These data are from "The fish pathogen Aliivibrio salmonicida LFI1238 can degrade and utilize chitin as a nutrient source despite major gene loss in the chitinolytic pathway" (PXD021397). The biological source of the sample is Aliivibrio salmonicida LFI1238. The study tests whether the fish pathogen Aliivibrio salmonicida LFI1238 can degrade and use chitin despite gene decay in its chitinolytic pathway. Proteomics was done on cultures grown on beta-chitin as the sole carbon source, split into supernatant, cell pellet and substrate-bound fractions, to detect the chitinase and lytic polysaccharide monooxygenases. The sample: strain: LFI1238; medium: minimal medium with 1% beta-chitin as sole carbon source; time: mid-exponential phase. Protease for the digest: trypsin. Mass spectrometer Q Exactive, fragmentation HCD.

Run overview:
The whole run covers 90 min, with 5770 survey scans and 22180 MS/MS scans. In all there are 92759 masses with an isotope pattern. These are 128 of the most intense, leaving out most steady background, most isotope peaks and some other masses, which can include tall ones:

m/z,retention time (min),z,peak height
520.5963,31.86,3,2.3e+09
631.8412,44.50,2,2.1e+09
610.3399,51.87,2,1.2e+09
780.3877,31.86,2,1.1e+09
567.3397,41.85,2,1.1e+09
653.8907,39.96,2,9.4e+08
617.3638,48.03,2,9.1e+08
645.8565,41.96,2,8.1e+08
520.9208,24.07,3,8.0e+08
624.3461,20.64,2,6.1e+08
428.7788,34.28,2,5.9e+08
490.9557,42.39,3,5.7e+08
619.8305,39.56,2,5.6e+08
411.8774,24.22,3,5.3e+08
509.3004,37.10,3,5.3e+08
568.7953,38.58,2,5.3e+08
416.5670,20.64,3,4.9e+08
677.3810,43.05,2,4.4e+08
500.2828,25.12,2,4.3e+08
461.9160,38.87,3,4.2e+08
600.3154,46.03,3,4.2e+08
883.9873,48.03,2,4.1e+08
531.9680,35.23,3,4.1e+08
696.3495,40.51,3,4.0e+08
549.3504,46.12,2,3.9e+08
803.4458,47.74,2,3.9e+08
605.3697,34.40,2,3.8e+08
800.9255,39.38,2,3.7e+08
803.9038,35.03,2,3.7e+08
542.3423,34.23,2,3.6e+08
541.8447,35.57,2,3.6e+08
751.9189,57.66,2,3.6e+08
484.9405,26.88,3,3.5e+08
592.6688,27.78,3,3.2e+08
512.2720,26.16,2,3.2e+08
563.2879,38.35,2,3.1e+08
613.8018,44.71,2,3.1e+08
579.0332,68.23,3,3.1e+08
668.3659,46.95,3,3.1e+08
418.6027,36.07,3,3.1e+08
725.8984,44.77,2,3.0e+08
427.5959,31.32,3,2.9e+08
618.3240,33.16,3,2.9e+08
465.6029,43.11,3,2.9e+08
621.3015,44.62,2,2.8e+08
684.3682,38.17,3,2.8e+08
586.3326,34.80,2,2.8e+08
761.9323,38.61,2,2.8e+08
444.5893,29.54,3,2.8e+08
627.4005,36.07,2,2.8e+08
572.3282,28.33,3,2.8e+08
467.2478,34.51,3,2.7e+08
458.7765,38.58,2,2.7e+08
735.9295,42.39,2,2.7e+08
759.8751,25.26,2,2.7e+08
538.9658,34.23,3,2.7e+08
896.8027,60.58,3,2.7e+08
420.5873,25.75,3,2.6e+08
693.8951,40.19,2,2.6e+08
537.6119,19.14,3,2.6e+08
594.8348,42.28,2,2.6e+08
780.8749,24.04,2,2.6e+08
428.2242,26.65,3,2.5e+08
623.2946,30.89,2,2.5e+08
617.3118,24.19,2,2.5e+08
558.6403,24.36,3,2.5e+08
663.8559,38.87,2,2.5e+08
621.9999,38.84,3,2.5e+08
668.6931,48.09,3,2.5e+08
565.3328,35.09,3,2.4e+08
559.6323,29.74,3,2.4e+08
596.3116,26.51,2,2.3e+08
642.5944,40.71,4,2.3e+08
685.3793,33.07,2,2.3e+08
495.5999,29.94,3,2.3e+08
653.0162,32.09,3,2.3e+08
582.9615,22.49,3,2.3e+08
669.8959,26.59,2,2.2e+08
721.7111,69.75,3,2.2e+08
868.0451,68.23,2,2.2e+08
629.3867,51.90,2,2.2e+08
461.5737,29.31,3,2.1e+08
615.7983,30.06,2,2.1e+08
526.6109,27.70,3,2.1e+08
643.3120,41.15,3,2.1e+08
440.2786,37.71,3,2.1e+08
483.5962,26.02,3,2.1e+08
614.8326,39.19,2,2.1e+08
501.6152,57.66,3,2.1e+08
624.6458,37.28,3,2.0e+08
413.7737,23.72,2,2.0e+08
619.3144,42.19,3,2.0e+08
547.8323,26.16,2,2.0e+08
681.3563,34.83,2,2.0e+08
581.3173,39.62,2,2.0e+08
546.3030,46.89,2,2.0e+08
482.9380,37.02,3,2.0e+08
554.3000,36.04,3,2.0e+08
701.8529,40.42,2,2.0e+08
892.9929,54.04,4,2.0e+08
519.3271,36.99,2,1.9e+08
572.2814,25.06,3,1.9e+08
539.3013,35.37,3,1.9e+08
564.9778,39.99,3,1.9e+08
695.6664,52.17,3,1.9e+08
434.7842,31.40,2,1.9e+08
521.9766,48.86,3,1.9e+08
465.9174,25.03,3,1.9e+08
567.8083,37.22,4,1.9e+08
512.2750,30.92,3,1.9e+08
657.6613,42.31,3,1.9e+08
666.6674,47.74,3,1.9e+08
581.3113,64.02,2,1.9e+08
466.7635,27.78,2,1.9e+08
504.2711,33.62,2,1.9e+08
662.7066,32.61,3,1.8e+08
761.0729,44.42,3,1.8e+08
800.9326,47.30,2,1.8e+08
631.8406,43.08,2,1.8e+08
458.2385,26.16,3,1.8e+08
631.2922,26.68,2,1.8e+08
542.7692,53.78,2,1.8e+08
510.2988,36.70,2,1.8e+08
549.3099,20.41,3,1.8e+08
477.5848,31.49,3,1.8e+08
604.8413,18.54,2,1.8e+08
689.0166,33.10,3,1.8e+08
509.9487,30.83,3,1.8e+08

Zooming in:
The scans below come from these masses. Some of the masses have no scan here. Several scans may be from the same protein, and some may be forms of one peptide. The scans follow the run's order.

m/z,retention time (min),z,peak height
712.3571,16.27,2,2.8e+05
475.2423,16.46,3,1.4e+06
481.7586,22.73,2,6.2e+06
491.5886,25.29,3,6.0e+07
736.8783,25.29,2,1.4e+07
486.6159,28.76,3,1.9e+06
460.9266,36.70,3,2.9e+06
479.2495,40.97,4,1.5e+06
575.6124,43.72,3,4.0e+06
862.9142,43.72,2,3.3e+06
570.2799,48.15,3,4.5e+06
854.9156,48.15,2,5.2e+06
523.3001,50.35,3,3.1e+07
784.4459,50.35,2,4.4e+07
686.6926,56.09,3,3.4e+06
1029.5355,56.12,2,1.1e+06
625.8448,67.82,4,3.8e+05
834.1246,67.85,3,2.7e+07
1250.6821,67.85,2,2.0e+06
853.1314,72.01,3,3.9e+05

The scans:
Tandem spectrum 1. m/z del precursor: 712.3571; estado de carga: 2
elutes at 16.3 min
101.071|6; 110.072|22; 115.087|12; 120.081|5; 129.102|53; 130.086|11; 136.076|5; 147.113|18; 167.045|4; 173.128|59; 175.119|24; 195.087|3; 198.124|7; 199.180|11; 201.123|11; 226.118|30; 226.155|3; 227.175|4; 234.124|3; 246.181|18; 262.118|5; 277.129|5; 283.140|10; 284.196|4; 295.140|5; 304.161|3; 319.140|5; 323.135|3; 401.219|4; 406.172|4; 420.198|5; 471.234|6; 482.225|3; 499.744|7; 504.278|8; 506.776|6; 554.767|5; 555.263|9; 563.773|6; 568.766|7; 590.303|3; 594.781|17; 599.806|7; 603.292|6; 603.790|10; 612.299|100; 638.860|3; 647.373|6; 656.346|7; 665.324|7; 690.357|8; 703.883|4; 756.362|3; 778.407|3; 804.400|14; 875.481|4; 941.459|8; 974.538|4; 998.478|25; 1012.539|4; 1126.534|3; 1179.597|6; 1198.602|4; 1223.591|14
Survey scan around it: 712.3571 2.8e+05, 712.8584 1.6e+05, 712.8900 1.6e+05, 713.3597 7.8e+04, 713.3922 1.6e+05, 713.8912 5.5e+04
Fragment ions: 175.119: y1 +R; 304.161: y2 +E; 504.278: y4 +TV; 690.357: y5 +W; 804.400: y6 +N; 941.459: y7 +H; 471.234: y7^2; 998.478: y8 +G; 499.744: y8^2; 1126.534: y9 +Q; 563.773: y9^2; 1223.591: y10 +P; 612.299: y10^2; 201.123: b2 +TV; 554.767: y9-H2O^2; 555.263: y9-NH3^2; 603.790: y10-NH3^2; 603.292: b6-NH3; 173.128: a2; 195.087: GH internal; 198.124: PQ-CO internal; 226.118: PQ internal; 283.140: PQG internal; 420.198: PQGH internal; 101.071: imm. Q; 110.072: imm. H
Proposed sequence: TVPQGHNWTVER (firm, 99%)
Likely also present: LLGEHDIKASDVK [z=2] - 147.113: y1; 227.175: b2; 246.181: y2; 284.196: b3; 647.373: y6; 665.324: b6; 778.407: b7; 875.481: y8; 1012.539: y9; 1179.597: b11; 1198.602: y11

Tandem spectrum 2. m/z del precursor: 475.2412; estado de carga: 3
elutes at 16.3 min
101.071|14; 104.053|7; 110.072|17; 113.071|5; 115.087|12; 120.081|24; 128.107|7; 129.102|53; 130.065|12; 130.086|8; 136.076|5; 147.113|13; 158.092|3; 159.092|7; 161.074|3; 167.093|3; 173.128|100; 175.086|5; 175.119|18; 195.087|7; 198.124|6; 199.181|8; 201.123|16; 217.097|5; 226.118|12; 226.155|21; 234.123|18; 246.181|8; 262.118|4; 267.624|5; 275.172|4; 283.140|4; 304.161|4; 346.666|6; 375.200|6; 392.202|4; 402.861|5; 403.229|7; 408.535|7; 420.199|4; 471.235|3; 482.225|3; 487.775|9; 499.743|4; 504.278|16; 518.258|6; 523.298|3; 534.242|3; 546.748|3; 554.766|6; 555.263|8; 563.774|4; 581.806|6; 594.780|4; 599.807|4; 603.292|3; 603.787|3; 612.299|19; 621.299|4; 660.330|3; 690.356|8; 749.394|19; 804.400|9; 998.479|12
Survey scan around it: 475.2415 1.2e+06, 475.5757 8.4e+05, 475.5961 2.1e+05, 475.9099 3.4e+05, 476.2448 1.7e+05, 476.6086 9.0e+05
Same neutral mass as scan 1, at another charge and at about the same time. Recurring here: scan 1's y4, y5, y6, y7^2, y8, y8^2, y9^2 and y10^2.
Fragment ions: 175.119: y1 +R; 304.161: y2 +E; 403.229: y3 +V; 504.278: y4 +T; 690.356: y5 +W; 804.400: y6 +N; 471.235: y7^2 +H; 998.479: y8 +G; 499.743: y8^2; 563.774: y9^2 +Q; 612.299: y10^2 +P; 408.535: y10^3; 201.123: b2 +TV; 158.092: y1-NH3; 554.766: y9-H2O^2; 555.263: y9-NH3^2; 603.787: y10-NH3^2; 603.292: b6-NH3; 173.128: a2; 167.093: GH-CO internal; 195.087: GH internal; 198.124: PQ-CO internal; 226.118: PQ internal; 283.140: PQG internal; 420.199: PQGH internal; 534.242: PQGHN internal; 101.071: imm. Q; 110.072: imm. H; 159.092: imm. W
Proposed sequence: TVPQGHNWTVER (firm, 99%)

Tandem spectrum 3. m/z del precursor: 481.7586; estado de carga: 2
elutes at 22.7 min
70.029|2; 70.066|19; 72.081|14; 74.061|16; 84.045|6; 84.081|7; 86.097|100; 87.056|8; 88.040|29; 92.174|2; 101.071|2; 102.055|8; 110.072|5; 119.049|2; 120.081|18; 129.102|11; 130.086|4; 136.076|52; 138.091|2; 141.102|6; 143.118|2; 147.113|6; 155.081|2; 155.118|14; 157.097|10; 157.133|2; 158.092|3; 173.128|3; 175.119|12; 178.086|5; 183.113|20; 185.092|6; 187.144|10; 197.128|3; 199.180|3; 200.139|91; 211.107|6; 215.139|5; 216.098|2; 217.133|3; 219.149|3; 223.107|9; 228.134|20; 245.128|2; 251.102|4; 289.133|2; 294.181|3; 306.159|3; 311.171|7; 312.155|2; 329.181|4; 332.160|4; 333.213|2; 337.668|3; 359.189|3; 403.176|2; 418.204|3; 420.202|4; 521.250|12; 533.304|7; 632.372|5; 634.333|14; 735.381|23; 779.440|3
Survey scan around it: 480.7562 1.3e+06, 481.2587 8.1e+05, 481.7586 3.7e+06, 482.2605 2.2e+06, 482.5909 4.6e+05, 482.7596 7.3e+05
Fragment ions: 175.119: y1 +R; 306.159: y2 +M; 420.202: y3 +N; 521.250: y4 +T; 634.333: y5 +L; 735.381: y6 +T; 228.134: b2 +NL; 329.181: b3 +T; 158.092: y1-NH3; 289.133: y2-NH3; 403.176: y3-NH3; 359.189: y6-H2O^2; 211.107: b2-NH3; 311.171: b3-H2O; 312.155: b3-NH3; 87.056: a1; 200.139: a2; 187.144: LT-CO internal; 197.128: LT-H2O internal; 215.139: LT internal; 216.098: TN internal; 74.061: imm. T; 86.097: imm. L/I
Proposed sequence: NLTLTNMR (firm, 99%)
Likely also present: SPFVTSGIR [z=2] - 185.092: b2; 332.160: b3; 533.304: y5; 632.372: y6; 779.440: y7

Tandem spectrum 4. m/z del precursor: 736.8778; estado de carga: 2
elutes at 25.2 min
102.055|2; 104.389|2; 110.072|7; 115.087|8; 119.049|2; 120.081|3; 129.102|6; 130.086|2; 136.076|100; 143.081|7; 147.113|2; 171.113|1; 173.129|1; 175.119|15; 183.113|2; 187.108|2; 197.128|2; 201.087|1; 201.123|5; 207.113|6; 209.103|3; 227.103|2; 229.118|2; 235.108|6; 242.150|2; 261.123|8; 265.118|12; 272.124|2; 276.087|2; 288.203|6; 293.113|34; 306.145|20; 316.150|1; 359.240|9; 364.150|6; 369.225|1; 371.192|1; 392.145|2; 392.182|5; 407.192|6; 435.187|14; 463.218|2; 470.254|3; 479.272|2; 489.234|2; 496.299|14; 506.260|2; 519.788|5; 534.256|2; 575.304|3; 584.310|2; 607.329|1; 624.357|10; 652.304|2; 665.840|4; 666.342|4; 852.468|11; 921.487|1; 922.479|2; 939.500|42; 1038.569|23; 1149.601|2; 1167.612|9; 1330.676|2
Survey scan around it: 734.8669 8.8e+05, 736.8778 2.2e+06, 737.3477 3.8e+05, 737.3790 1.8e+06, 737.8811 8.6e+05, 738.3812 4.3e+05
Fragment ions: 175.119: y1 +R; 288.203: y2 +I; 359.240: y3 +A; 496.299: y4 +H; 624.357: y5 +Q; 369.225: y6^2 +L; 852.468: y7 +D; 939.500: y8 +S; 470.254: y8^2; 1038.569: y9 +V; 519.788: y9^2; 1167.612: y10 +E; 584.310: y10^2; 1330.676: y11 +Y; 665.840: y11^2; 143.081: b2 +AA; 306.145: b3 +Y; 435.187: b4 +E; 534.256: b5 +V; 479.272: y4-NH3; 607.329: y5-NH3; 921.487: y8-H2O; 922.479: y8-NH3; 1149.601: y10-H2O; 575.304: y10-H2O^2; 115.087: a2; 407.192: a4; 506.260: a5; 187.108: VS internal; 201.123: EV-CO internal; 207.113: AY-CO internal; 209.103: HA internal; 229.118: EV internal; 235.108: AY internal; 242.150: LQ internal; 265.118: YE-CO internal; 293.113: YE internal; 316.150: EVS internal; 364.150: AYE internal; 392.182: YEV internal; 463.218: AYEV internal; 102.055: imm. E; 110.072: imm. H; 136.076: imm. Y; 666.342: y11^2 isotope
Proposed sequence: AAYEVSDLQHAIR (firm, 99%)

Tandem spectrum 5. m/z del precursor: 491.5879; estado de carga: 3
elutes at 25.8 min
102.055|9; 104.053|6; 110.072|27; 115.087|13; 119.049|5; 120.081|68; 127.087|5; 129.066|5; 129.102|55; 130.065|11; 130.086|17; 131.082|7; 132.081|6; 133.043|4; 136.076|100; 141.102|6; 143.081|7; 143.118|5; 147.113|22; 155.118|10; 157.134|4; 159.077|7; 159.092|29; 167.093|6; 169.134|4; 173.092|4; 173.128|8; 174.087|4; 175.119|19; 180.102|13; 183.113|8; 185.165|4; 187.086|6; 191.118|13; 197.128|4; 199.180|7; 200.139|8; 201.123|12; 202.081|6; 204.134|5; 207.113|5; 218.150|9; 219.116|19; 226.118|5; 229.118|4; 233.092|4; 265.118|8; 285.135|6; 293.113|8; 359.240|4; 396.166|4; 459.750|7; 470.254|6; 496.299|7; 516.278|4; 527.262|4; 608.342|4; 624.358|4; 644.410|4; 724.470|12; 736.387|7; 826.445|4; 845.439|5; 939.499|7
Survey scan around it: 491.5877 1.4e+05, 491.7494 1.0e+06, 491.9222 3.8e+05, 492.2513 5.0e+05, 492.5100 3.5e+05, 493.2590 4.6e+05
The same neutral mass as scan 4, in a different charge state. The peaks in common include that scan's b2, y1, y3, y4, y5, y8 and y8^2.
Fragment ions: 175.119: y1 +R; 359.240: y3 +AI; 496.299: y4 +H; 624.358: y5 +Q; 939.499: y8 +SDL; 470.254: y8^2; 143.081: b2 +AA; 115.087: a2; 102.055: imm. E; 110.072: imm. H; 136.076: imm. Y
Proposed sequence: AAYEVSDLQHAIR (firm, 99%)

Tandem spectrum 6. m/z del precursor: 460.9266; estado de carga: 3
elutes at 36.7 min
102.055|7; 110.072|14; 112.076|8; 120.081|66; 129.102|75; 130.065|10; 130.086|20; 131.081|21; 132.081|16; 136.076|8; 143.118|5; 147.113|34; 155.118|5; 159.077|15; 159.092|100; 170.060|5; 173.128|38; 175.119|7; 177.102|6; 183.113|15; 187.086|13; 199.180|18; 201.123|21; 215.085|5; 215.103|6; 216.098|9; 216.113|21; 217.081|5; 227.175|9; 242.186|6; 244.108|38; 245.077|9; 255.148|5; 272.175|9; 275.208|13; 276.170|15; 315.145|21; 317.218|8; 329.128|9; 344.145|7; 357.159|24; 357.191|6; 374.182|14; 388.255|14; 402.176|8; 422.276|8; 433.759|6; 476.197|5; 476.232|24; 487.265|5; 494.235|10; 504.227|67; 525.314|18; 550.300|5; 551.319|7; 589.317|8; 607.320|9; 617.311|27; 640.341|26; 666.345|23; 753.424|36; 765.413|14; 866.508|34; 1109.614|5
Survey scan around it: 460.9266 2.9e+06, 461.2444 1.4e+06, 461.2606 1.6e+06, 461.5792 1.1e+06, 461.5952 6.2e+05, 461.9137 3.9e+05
Fragment ions: 147.113: y1 +K; 317.218: y3 +GL; 388.255: y4 +A; 525.314: y5 +H; 640.341: y6 +D; 753.424: y7 +I; 866.508: y8 +L; 433.759: y8^2; 1109.614: y10 +GW; 201.123: b2 +IS; 129.102: y1-H2O; 130.086: y1-NH3; 242.186: y2-H2O; 183.113: b2-H2O; 173.128: a2; 216.098: SAG internal; 315.145: AGW internal; 357.191: GWL internal; 402.176: SAGW internal; 110.072: imm. H; 159.092: imm. W
Proposed sequence: ISAGWLIDHAGLK (firm, 99%)

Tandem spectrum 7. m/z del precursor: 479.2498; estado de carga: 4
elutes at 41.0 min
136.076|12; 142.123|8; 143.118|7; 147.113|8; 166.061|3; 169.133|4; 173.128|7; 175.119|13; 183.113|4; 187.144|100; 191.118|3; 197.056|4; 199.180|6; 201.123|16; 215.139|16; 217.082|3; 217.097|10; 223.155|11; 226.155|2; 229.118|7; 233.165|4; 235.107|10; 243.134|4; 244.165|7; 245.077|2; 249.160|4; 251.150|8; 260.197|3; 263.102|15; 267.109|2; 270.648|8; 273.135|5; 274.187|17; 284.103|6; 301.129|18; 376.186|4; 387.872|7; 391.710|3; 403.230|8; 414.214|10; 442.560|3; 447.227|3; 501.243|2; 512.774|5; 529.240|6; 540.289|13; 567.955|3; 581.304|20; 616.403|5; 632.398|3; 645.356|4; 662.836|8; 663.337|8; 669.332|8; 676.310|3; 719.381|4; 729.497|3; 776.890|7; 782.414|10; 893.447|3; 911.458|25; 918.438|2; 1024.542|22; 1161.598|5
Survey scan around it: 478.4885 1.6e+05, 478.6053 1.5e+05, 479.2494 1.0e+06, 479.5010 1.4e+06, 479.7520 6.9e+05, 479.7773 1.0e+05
Fragment ions: 175.119: y1 +R; 274.187: y2 +V; 403.230: y3 +E; 540.289: y4 +H; 270.648: y4^2; 669.332: y5 +E; 782.414: y6 +L; 391.710: y6^2; 911.458: y7 +E; 1024.542: y8 +I; 512.774: y8^2; 1161.598: y9 +H; 581.304: y9^2; 387.872: y9^3; 662.836: y10^2 +Y; 719.381: y11^2 +I; 776.890: y12^2 +D; 215.139: b2 +TI; 893.447: y7-H2O; 447.227: y7-H2O^2; 187.144: a2; 201.123: DI-CO internal; 223.155: HI-CO internal; 229.118: DI internal; 235.107: FD-CO internal; 243.134: IE internal; 251.150: HI internal; 263.102: FD internal; 267.109: EH internal; 273.135: YH-CO internal; 301.129: YH internal; 376.186: IFD internal; 414.214: IYH internal; 529.240: DIYH internal; 136.076: imm. Y; 663.337: y10^2 isotope
Proposed sequence: TIFDIYHIELEHEVR (firm, 99%)

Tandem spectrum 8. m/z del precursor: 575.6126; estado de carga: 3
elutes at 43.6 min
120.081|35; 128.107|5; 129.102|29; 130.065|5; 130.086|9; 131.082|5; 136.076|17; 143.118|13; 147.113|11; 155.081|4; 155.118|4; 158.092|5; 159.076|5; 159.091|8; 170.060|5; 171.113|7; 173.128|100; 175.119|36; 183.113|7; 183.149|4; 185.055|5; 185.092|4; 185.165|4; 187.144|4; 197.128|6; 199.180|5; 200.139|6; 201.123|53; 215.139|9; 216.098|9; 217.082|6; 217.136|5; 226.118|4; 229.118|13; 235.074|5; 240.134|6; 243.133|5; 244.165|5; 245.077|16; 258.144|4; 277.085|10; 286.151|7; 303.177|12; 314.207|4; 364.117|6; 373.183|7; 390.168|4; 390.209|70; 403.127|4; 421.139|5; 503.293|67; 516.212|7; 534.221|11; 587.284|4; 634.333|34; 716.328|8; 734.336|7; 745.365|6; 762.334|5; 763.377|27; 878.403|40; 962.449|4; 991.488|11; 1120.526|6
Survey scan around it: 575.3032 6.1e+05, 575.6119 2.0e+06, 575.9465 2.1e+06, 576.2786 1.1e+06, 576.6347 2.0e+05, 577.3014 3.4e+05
Fragment ions: 175.119: y1 +R; 303.177: y2 +Q; 390.209: y3 +S; 503.293: y4 +L; 634.333: y5 +M; 763.377: y6 +E; 878.403: y7 +D; 991.488: y8 +L; 1120.526: y9 +E; 201.123: b2 +TV; 314.207: b3 +L; 734.336: b7; 962.449: b9 +LD; 158.092: y1-NH3; 286.151: y2-NH3; 373.183: y3-NH3; 745.365: y6-H2O; 183.113: b2-H2O; 587.284: b6-H2O; 716.328: b7-H2O; 173.128: a2; 143.118: LG-CO internal; 171.113: LG internal; 215.139: EL-CO internal; 216.098: SQ internal; 217.082: DE-CO internal; 229.118: LD internal; 235.074: SM[+15.9949] internal; 240.134: LGS-H2O internal; 243.133: EL internal; 245.077: DE internal; 258.144: LGS internal; 277.085: M[+15.9949]E internal; 364.117: SM[+15.9949]E internal; 390.168: M[+15.9949]EL internal; 421.139: GSM[+15.9949]E internal
Proposed sequence: TVLGSM[+15.9949]ELDEMLSQR (firm, 99%)

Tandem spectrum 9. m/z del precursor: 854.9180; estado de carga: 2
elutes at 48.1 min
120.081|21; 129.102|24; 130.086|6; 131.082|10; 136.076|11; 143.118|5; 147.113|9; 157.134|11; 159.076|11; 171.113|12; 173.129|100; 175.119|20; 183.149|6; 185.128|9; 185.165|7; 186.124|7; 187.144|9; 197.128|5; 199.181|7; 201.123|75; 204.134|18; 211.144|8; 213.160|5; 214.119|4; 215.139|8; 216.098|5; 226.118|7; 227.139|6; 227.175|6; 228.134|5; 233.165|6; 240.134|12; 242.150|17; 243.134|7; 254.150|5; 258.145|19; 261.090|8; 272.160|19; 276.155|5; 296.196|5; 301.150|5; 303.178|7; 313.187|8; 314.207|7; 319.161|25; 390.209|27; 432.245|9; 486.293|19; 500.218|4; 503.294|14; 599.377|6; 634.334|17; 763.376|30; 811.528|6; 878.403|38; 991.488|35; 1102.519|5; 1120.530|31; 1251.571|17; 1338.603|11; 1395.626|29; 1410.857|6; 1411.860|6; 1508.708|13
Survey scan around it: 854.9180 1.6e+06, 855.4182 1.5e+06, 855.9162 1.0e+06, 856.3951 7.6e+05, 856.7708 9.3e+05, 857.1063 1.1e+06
Relative to scan 8, this peptide measures about 15.99 Da lighter. Recurring here: scan 8's y2, y3, y4, y5, y6, y7, y8 and y9.
Fragment ions: 175.119: y1 +R; 303.178: y2 +Q; 390.209: y3 +S; 503.294: y4 +L; 634.334: y5 +M; 763.376: y6 +E; 878.403: y7 +D; 991.488: y8 +L; 1120.530: y9 +E; 1251.571: y10 +M; 1338.603: y11 +S; 1395.626: y12 +G; 1508.708: y13 +L; 201.123: b2 +TV; 314.207: b3 +L; 1102.519: y9-H2O; 296.196: b3-H2O; 173.129: a2; 143.118: LG-CO internal; 171.113: LG internal; 185.165: VL-CO internal; 213.160: VL internal; 215.139: EL-CO internal; 216.098: SQ internal; 240.134: LGS-H2O internal; 243.134: EL internal; 258.145: LGS internal; 261.090: ME internal
Proposed sequence: TVLGSMELDEMLSQR (firm, 99%)

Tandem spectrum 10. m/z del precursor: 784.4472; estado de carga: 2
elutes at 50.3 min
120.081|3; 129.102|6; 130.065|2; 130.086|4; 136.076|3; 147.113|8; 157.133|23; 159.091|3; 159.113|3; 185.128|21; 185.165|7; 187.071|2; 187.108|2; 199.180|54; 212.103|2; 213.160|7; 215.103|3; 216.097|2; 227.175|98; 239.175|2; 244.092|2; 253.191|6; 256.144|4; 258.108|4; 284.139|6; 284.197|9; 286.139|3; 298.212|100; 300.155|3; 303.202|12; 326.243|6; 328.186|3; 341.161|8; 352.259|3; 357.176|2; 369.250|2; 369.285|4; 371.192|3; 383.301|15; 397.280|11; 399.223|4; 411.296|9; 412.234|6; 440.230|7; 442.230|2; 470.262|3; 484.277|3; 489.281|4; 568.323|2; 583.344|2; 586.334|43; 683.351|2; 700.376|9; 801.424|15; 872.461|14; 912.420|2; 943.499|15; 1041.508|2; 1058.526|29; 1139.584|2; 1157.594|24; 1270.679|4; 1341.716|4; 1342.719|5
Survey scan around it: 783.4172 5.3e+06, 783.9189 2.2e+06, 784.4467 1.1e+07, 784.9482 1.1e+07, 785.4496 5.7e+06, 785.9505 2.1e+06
Fragment ions: 147.113: y1 +K; 303.202: y3 +GV; 489.281: y4 +W; 586.334: y5 +P; 700.376: y6 +N; 801.424: y7 +T; 872.461: y8 +A; 943.499: y9 +A; 1058.526: y10 +D; 1157.594: y11 +V; 1270.679: y12 +I; 1341.716: y13 +A; 227.175: b2 +LL; 298.212: b3 +A; 411.296: b4 +I; 129.102: y1-H2O; 130.086: y1-NH3; 683.351: y6-NH3; 1041.508: y10-NH3; 1139.584: y11-H2O; 199.180: a2; 383.301: a4; 157.133: LA-CO internal; 185.128: LA internal; 185.165: IV-CO internal; 187.071: DA internal; 187.108: VD-CO internal; 212.103: NP internal; 213.160: IV internal; 215.103: VD internal; 216.097: TN internal; 256.144: PW-CO internal; 258.108: DAA internal; 284.139: PW internal; 284.197: AIV internal; 286.139: VDA internal; 328.186: IVD internal; 341.161: PWG internal; 357.176: VDAA internal; 397.280: LAIV internal; 399.223: AIVD internal; 440.230: PWGV internal; 159.091: imm. W; 1342.719: y13 isotope
Proposed sequence: LLAIVDAATNPWGVK (firm, 99%)

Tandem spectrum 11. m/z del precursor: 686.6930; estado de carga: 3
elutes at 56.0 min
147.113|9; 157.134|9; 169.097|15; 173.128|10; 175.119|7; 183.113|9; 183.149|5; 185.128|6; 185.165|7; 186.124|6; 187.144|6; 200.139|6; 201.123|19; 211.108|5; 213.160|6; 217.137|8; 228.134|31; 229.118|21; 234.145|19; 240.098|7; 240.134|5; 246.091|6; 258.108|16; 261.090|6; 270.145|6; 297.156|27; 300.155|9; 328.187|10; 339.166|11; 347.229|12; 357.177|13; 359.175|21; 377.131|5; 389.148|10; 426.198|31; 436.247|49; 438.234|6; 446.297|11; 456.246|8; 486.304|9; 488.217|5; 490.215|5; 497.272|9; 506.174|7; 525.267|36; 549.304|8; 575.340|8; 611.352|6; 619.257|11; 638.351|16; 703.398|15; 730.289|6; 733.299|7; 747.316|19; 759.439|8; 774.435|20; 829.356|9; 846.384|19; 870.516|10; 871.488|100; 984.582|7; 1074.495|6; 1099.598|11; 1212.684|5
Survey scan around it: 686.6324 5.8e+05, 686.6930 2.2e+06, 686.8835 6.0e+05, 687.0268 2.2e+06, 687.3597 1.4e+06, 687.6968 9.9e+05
Fragment ions: 147.113: y1 +K; 234.145: y2 +S; 347.229: y3 +I; 446.297: y4 +V; 575.340: y5 +E; 703.398: y6 +Q; 774.435: y7 +A; 871.488: y8 +P; 436.247: y8^2; 1099.598: y10 +DI; 1212.684: y11 +L; 228.134: b2 +IN; 359.175: b3 +M; 490.215: b4 +M; 619.257: b5 +E; 747.316: b6 +Q; 846.384: b7 +V; 1074.495: b9 +LD; 211.108: b2-NH3; 730.289: b6-NH3; 829.356: b7-NH3; 200.139: a2; 169.097: PA internal; 173.128: IS-CO internal; 183.113: IS-H2O internal; 185.165: VL-CO internal; 201.123: IS internal; 213.160: VL internal; 229.118: LD internal; 240.098: EQ-H2O internal; 246.091: NM internal; 258.108: EQ internal; 261.090: ME internal; 297.156: PAQ internal; 328.187: VLD internal; 339.166: EQV-H2O internal; 357.177: EQV internal; 377.131: NMM internal; 389.148: MEQ internal; 426.198: PAQE internal; 456.246: QVLD internal; 488.217: MEQV internal; 506.174: NMME internal; 525.267: PAQEV internal; 638.351: PAQEVI internal
Proposed sequence: INMMEQVLDIPAQEVISK (firm, 99%)

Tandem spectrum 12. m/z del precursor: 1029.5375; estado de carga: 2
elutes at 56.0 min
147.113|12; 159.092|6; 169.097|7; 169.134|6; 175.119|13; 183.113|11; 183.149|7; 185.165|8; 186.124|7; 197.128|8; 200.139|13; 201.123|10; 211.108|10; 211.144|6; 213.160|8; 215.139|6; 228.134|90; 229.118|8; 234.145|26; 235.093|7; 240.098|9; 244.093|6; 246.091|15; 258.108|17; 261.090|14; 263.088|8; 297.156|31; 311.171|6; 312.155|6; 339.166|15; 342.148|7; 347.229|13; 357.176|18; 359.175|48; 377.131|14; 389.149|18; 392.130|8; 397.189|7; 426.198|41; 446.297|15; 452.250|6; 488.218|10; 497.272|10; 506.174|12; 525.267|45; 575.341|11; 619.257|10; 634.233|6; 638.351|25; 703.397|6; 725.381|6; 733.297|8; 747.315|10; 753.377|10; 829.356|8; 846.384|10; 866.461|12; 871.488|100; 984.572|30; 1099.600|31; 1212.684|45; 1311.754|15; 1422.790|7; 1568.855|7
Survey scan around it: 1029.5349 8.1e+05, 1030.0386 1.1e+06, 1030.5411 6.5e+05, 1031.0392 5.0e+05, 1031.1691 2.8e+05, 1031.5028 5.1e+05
Same neutral mass as scan 11, in a different charge state and at about the same time. Shared peaks include scan 11's y2, y3, y4, y5, y6, y8, y10 and y11.
Fragment ions: 147.113: y1 +K; 234.145: y2 +S; 347.229: y3 +I; 446.297: y4 +V; 575.341: y5 +E; 703.397: y6 +Q; 871.488: y8 +PA; 984.572: y9 +I; 1099.600: y10 +D; 1212.684: y11 +L; 1311.754: y12 +V; 1568.855: y14 +EQ; 228.134: b2 +IN; 359.175: b3 +M; 619.257: b5 +ME; 747.315: b6 +Q; 846.384: b7 +V; 1422.790: y13-NH3; 211.108: b2-NH3; 342.148: b3-NH3; 829.356: b7-NH3; 200.139: a2; 169.097: PA internal; 183.113: IS-H2O internal; 183.149: IP-CO internal; 185.165: VL-CO internal; 201.123: IS internal; 211.144: IP internal; 213.160: VL internal; 229.118: LD internal; 235.093: MM-CO internal; 240.098: EQ-H2O internal; 246.091: NM internal; 258.108: EQ internal; 261.090: ME internal; 263.088: MM internal; 297.156: PAQ internal; 339.166: EQV-H2O internal; 357.176: EQV internal; 377.131: NMM internal; 389.149: MEQ internal; 392.130: MME internal; 426.198: PAQE internal; 488.218: MEQV internal; 506.174: NMME internal; 525.267: PAQEV internal; 638.351: PAQEVI internal
Proposed sequence: INMMEQVLDIPAQEVISK (firm, 99%)

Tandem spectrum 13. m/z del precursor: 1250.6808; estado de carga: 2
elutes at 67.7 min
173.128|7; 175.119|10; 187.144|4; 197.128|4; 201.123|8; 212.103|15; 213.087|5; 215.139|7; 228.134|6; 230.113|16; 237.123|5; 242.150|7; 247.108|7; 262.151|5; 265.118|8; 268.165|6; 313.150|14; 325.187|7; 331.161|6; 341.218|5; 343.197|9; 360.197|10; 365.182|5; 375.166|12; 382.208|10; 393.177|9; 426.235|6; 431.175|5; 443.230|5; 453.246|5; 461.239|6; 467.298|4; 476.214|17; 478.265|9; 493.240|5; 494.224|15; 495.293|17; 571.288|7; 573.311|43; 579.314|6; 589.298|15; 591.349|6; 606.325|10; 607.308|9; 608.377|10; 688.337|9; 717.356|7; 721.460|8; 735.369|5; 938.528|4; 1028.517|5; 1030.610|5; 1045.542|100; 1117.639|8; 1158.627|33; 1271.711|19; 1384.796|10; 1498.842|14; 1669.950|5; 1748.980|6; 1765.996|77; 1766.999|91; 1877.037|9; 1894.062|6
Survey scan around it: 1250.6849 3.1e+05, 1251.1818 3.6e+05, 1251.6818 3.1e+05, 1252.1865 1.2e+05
Fragment ions: 175.119: y1 +R; 360.197: y3 +GQ; 573.311: y5 +NV; 688.337: y6 +D; 1045.542: y9 +PFI; 1158.627: y10 +I; 1271.711: y11 +I; 1384.796: y12 +L; 1498.842: y13 +N; 1765.996: y16 +PGL; 1894.062: y17 +Q; 265.118: b2 +YT; 393.177: b3 +Q; 494.224: b4 +T; 607.308: b5 +L; 735.369: b6 +Q; 1028.517: y9-NH3; 1748.980: y16-NH3; 1877.037: y17-NH3; 938.528: y17-H2O^2; 247.108: b2-H2O; 375.166: b3-H2O; 476.214: b4-H2O; 589.298: b5-H2O; 717.356: b6-H2O; 237.123: a2; 365.182: a3; 579.314: a5; 187.144: TL-CO internal; 197.128: TL-H2O internal; 212.103: TQ-H2O internal; 215.139: TL internal; 228.134: LN internal; 230.113: TQ internal; 242.150: LQ internal; 268.165: PGL internal; 313.150: TQT-H2O internal; 325.187: QTL-H2O internal; 331.161: TQT internal; 341.218: LNL internal; 343.197: QTL internal; 382.208: PGLN internal; 495.293: PGLNL internal; 608.377: PGLNLI internal; 1766.999: y16 isotope
Proposed sequence: YTQTLQPGLNLIIPFIDNVGQR (firm, 99%)

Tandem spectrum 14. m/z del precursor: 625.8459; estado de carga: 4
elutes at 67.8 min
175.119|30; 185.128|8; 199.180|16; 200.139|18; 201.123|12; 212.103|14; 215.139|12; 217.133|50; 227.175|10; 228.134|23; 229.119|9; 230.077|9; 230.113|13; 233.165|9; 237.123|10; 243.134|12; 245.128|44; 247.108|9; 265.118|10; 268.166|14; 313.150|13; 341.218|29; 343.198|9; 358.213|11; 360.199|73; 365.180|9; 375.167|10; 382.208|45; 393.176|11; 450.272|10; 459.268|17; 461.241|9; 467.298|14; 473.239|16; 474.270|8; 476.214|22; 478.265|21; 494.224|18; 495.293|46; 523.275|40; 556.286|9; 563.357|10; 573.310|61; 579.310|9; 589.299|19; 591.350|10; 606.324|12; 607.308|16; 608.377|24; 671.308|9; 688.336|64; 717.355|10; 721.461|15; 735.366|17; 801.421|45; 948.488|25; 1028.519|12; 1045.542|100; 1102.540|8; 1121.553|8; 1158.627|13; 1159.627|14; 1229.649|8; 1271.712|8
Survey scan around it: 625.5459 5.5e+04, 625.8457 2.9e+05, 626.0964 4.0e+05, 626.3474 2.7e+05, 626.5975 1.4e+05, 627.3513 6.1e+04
The same neutral mass as scan 13, in a different charge state and at about the same time. The peaks in common include that scan's b6, y1, y3, y5, y6, y9, y10 and y11.
Fragment ions: 175.119: y1 +R; 360.199: y3 +GQ; 459.268: y4 +V; 573.310: y5 +N; 688.336: y6 +D; 801.421: y7 +I; 948.488: y8 +F; 1045.542: y9 +P; 523.275: y9^2; 1158.627: y10 +I; 1271.712: y11 +I; 265.118: b2 +YT; 393.176: b3 +Q; 494.224: b4 +T; 607.308: b5 +L; 735.366: b6 +Q; 1229.649: b11; 556.286: y5-NH3; 671.308: y6-NH3; 1028.519: y9-NH3; 247.108: b2-H2O; 375.167: b3-H2O; 476.214: b4-H2O; 589.299: b5-H2O; 717.355: b6-H2O; 237.123: a2; 365.180: a3; 579.310: a5; 199.180: LI-CO internal; 200.139: LN-CO internal; 201.123: ID-CO internal; 212.103: TQ-H2O internal; 215.139: TL internal; 217.133: PF-CO internal; 227.175: LI internal; 228.134: LN internal; 229.119: ID internal; 230.077: DN internal; 230.113: TQ internal; 245.128: PF internal; 268.166: PGL internal; 341.218: LNL internal; 343.198: QTL internal; 358.213: IPF internal; 382.208: PGLN internal; 473.239: PFID internal; 495.293: PGLNL internal; 608.377: PGLNLI internal; 1159.627: y10 isotope
Proposed sequence: YTQTLQPGLNLIIPFIDNVGQR (firm, 99%)

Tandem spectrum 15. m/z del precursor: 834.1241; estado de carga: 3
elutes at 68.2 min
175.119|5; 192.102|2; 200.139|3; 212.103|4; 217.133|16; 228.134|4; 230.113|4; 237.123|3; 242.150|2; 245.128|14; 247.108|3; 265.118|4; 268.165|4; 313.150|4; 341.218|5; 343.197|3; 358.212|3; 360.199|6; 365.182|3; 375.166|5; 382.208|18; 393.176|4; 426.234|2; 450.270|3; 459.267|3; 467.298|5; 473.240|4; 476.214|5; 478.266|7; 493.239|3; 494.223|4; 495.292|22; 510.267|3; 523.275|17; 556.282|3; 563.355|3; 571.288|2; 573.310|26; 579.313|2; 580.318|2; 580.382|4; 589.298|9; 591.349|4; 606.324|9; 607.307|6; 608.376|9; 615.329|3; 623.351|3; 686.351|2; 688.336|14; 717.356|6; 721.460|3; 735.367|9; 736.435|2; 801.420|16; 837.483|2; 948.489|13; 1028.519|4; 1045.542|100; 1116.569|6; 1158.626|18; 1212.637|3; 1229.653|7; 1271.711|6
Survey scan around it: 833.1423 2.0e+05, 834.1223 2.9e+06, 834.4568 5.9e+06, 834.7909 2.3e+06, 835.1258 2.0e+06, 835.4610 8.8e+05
The same neutral mass as scan 13, in a different charge state and at about the same time. Shared peaks include scan 13's b6, y1, y3, y5, y6, y9, y10 and y11.
Fragment ions: 175.119: y1 +R; 360.199: y3 +GQ; 459.267: y4 +V; 573.310: y5 +N; 688.336: y6 +D; 801.420: y7 +I; 948.489: y8 +F; 1045.542: y9 +P; 523.275: y9^2; 1158.626: y10 +I; 1271.711: y11 +I; 265.118: b2 +YT; 393.176: b3 +Q; 494.223: b4 +T; 607.307: b5 +L; 735.367: b6 +Q; 1116.569: b10; 1229.653: b11 +L; 556.282: y5-NH3; 1028.519: y9-NH3; 247.108: b2-H2O; 375.166: b3-H2O; 476.214: b4-H2O; 589.298: b5-H2O; 717.356: b6-H2O; 237.123: a2; 365.182: a3; 579.313: a5; 200.139: LN-CO internal; 212.103: TQ-H2O internal; 217.133: PF-CO internal; 228.134: LN internal; 230.113: TQ internal; 242.150: LQ internal; 245.128: PF internal; 268.165: PGL internal; 341.218: LNL internal; 343.197: QTL internal; 358.212: IPF internal; 382.208: PGLN internal; 473.240: PFID internal; 495.292: PGLNL internal; 608.376: PGLNLI internal; 686.351: PFIDNV internal
Proposed sequence: YTQTLQPGLNLIIPFIDNVGQR (firm, 99%)

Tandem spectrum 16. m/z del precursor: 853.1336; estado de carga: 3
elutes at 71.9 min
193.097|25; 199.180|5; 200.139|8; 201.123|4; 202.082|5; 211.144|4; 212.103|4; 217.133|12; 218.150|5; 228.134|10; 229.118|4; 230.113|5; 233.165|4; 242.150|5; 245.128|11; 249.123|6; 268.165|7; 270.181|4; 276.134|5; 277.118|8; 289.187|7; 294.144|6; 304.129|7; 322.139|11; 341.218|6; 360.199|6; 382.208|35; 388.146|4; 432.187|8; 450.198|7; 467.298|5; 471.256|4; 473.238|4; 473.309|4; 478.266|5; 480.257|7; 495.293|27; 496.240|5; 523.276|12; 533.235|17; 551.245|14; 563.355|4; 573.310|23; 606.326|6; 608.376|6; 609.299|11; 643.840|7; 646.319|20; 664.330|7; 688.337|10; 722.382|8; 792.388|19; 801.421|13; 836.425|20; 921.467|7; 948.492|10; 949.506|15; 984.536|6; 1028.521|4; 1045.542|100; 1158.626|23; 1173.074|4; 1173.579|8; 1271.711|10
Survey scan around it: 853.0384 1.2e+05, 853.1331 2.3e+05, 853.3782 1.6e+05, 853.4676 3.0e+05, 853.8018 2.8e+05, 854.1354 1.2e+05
Compared with scan 14, the neutral mass is about 57.02 Da heavier. Recurring here: scan 14's y5, y6, y7, y8, y9, y9^2, y10 and y11. Moved by the same mass: scan 14's b2 to 322.139, b3 to 450.198, b4 to 551.245, b5 to 664.330, b6 to 792.388.
Fragment ions: 360.199: y3 +GQR; 573.310: y5 +NV; 688.337: y6 +D; 801.421: y7 +I; 948.492: y8 +F; 1045.542: y9 +P; 523.276: y9^2; 1158.626: y10 +I; 1271.711: y11 +I; 322.139: b2 +[+57.0215]-YT; 450.198: b3 +Q; 551.245: b4 +T; 664.330: b5 +L; 792.388: b6 +Q; 1173.579: b10; 1028.521: y9-NH3; 304.129: b2-H2O; 432.187: b3-H2O; 533.235: b4-H2O; 646.319: b5-H2O; 193.097: a1; 294.144: a2; 200.139: LN-CO internal; 201.123: ID-CO internal; 211.144: IP internal; 212.103: TQ-H2O internal; 217.133: PF-CO internal; 228.134: LN internal; 229.118: ID internal; 230.113: TQ internal; 242.150: LQ internal; 245.128: PF internal; 268.165: PGL internal; 341.218: LNL internal; 382.208: PGLN internal; 471.256: QTLQ internal; 473.238: PFID internal; 495.293: PGLNL internal; 608.376: PGLNLI internal
Proposed sequence: [+57.0215]-YTQTLQPGLNLIIPFIDNVGQR (fair, 75%)

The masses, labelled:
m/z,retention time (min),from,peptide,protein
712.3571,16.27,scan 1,TVPQGHNWTVER,Protein QmcA (B6EQQ6)
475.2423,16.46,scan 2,TVPQGHNWTVER,Protein QmcA (B6EQQ6)
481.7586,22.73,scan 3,NLTLTNMR,Protein QmcA (B6EQQ6)
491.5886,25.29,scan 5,AAYEVSDLQHAIR,Protein QmcA (B6EQQ6)
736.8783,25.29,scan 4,AAYEVSDLQHAIR,Protein QmcA (B6EQQ6)
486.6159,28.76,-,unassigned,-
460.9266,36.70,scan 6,ISAGWLIDHAGLK,murB
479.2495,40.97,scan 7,TIFDIYHIELEHEVR,murB
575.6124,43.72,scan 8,TVLGSM[+15.9949]ELDEMLSQR,Protein QmcA (B6EQQ6)
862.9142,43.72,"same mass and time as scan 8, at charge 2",TVLGSM[+15.9949]ELDEMLSQR,Protein QmcA (B6EQQ6)
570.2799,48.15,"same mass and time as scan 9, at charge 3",TVLGSMELDEMLSQR,Protein QmcA (B6EQQ6)
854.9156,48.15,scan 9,TVLGSMELDEMLSQR,Protein QmcA (B6EQQ6)
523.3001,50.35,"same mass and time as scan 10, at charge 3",LLAIVDAATNPWGVK,Protein QmcA (B6EQQ6)
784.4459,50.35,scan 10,LLAIVDAATNPWGVK,Protein QmcA (B6EQQ6)
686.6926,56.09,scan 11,INMMEQVLDIPAQEVISK,Protein QmcA (B6EQQ6)
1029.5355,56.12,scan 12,INMMEQVLDIPAQEVISK,Protein QmcA (B6EQQ6)
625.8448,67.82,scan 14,YTQTLQPGLNLIIPFIDNVGQR,Protein QmcA (B6EQQ6)
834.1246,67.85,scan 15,YTQTLQPGLNLIIPFIDNVGQR,Protein QmcA (B6EQQ6)
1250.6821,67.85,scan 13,YTQTLQPGLNLIIPFIDNVGQR,Protein QmcA (B6EQQ6)
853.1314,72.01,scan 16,[+57.0215]-YTQTLQPGLNLIIPFIDNVGQR (uncertain),"Protein QmcA (B6EQQ6), if the peptide is right"

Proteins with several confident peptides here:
- Scans 1, 2, 3, 4, 5, 8, 9, 10, 11, 12, 13, 14 and 15: 7 peptides of Protein QmcA (VSAL_II0280, B6EQQ6). These scans cover residues 26-37, 41-80, 101-136 and 143-157 of its 307 residues. Scan 16 may belong here too.
- Scans 6 and 7: 2 peptides of UDP-N-acetylenolpyruvoylglucosamine reductase (murB, B6ENS4). These scans cover residues 267-279 and 317-331 of its 346 residues.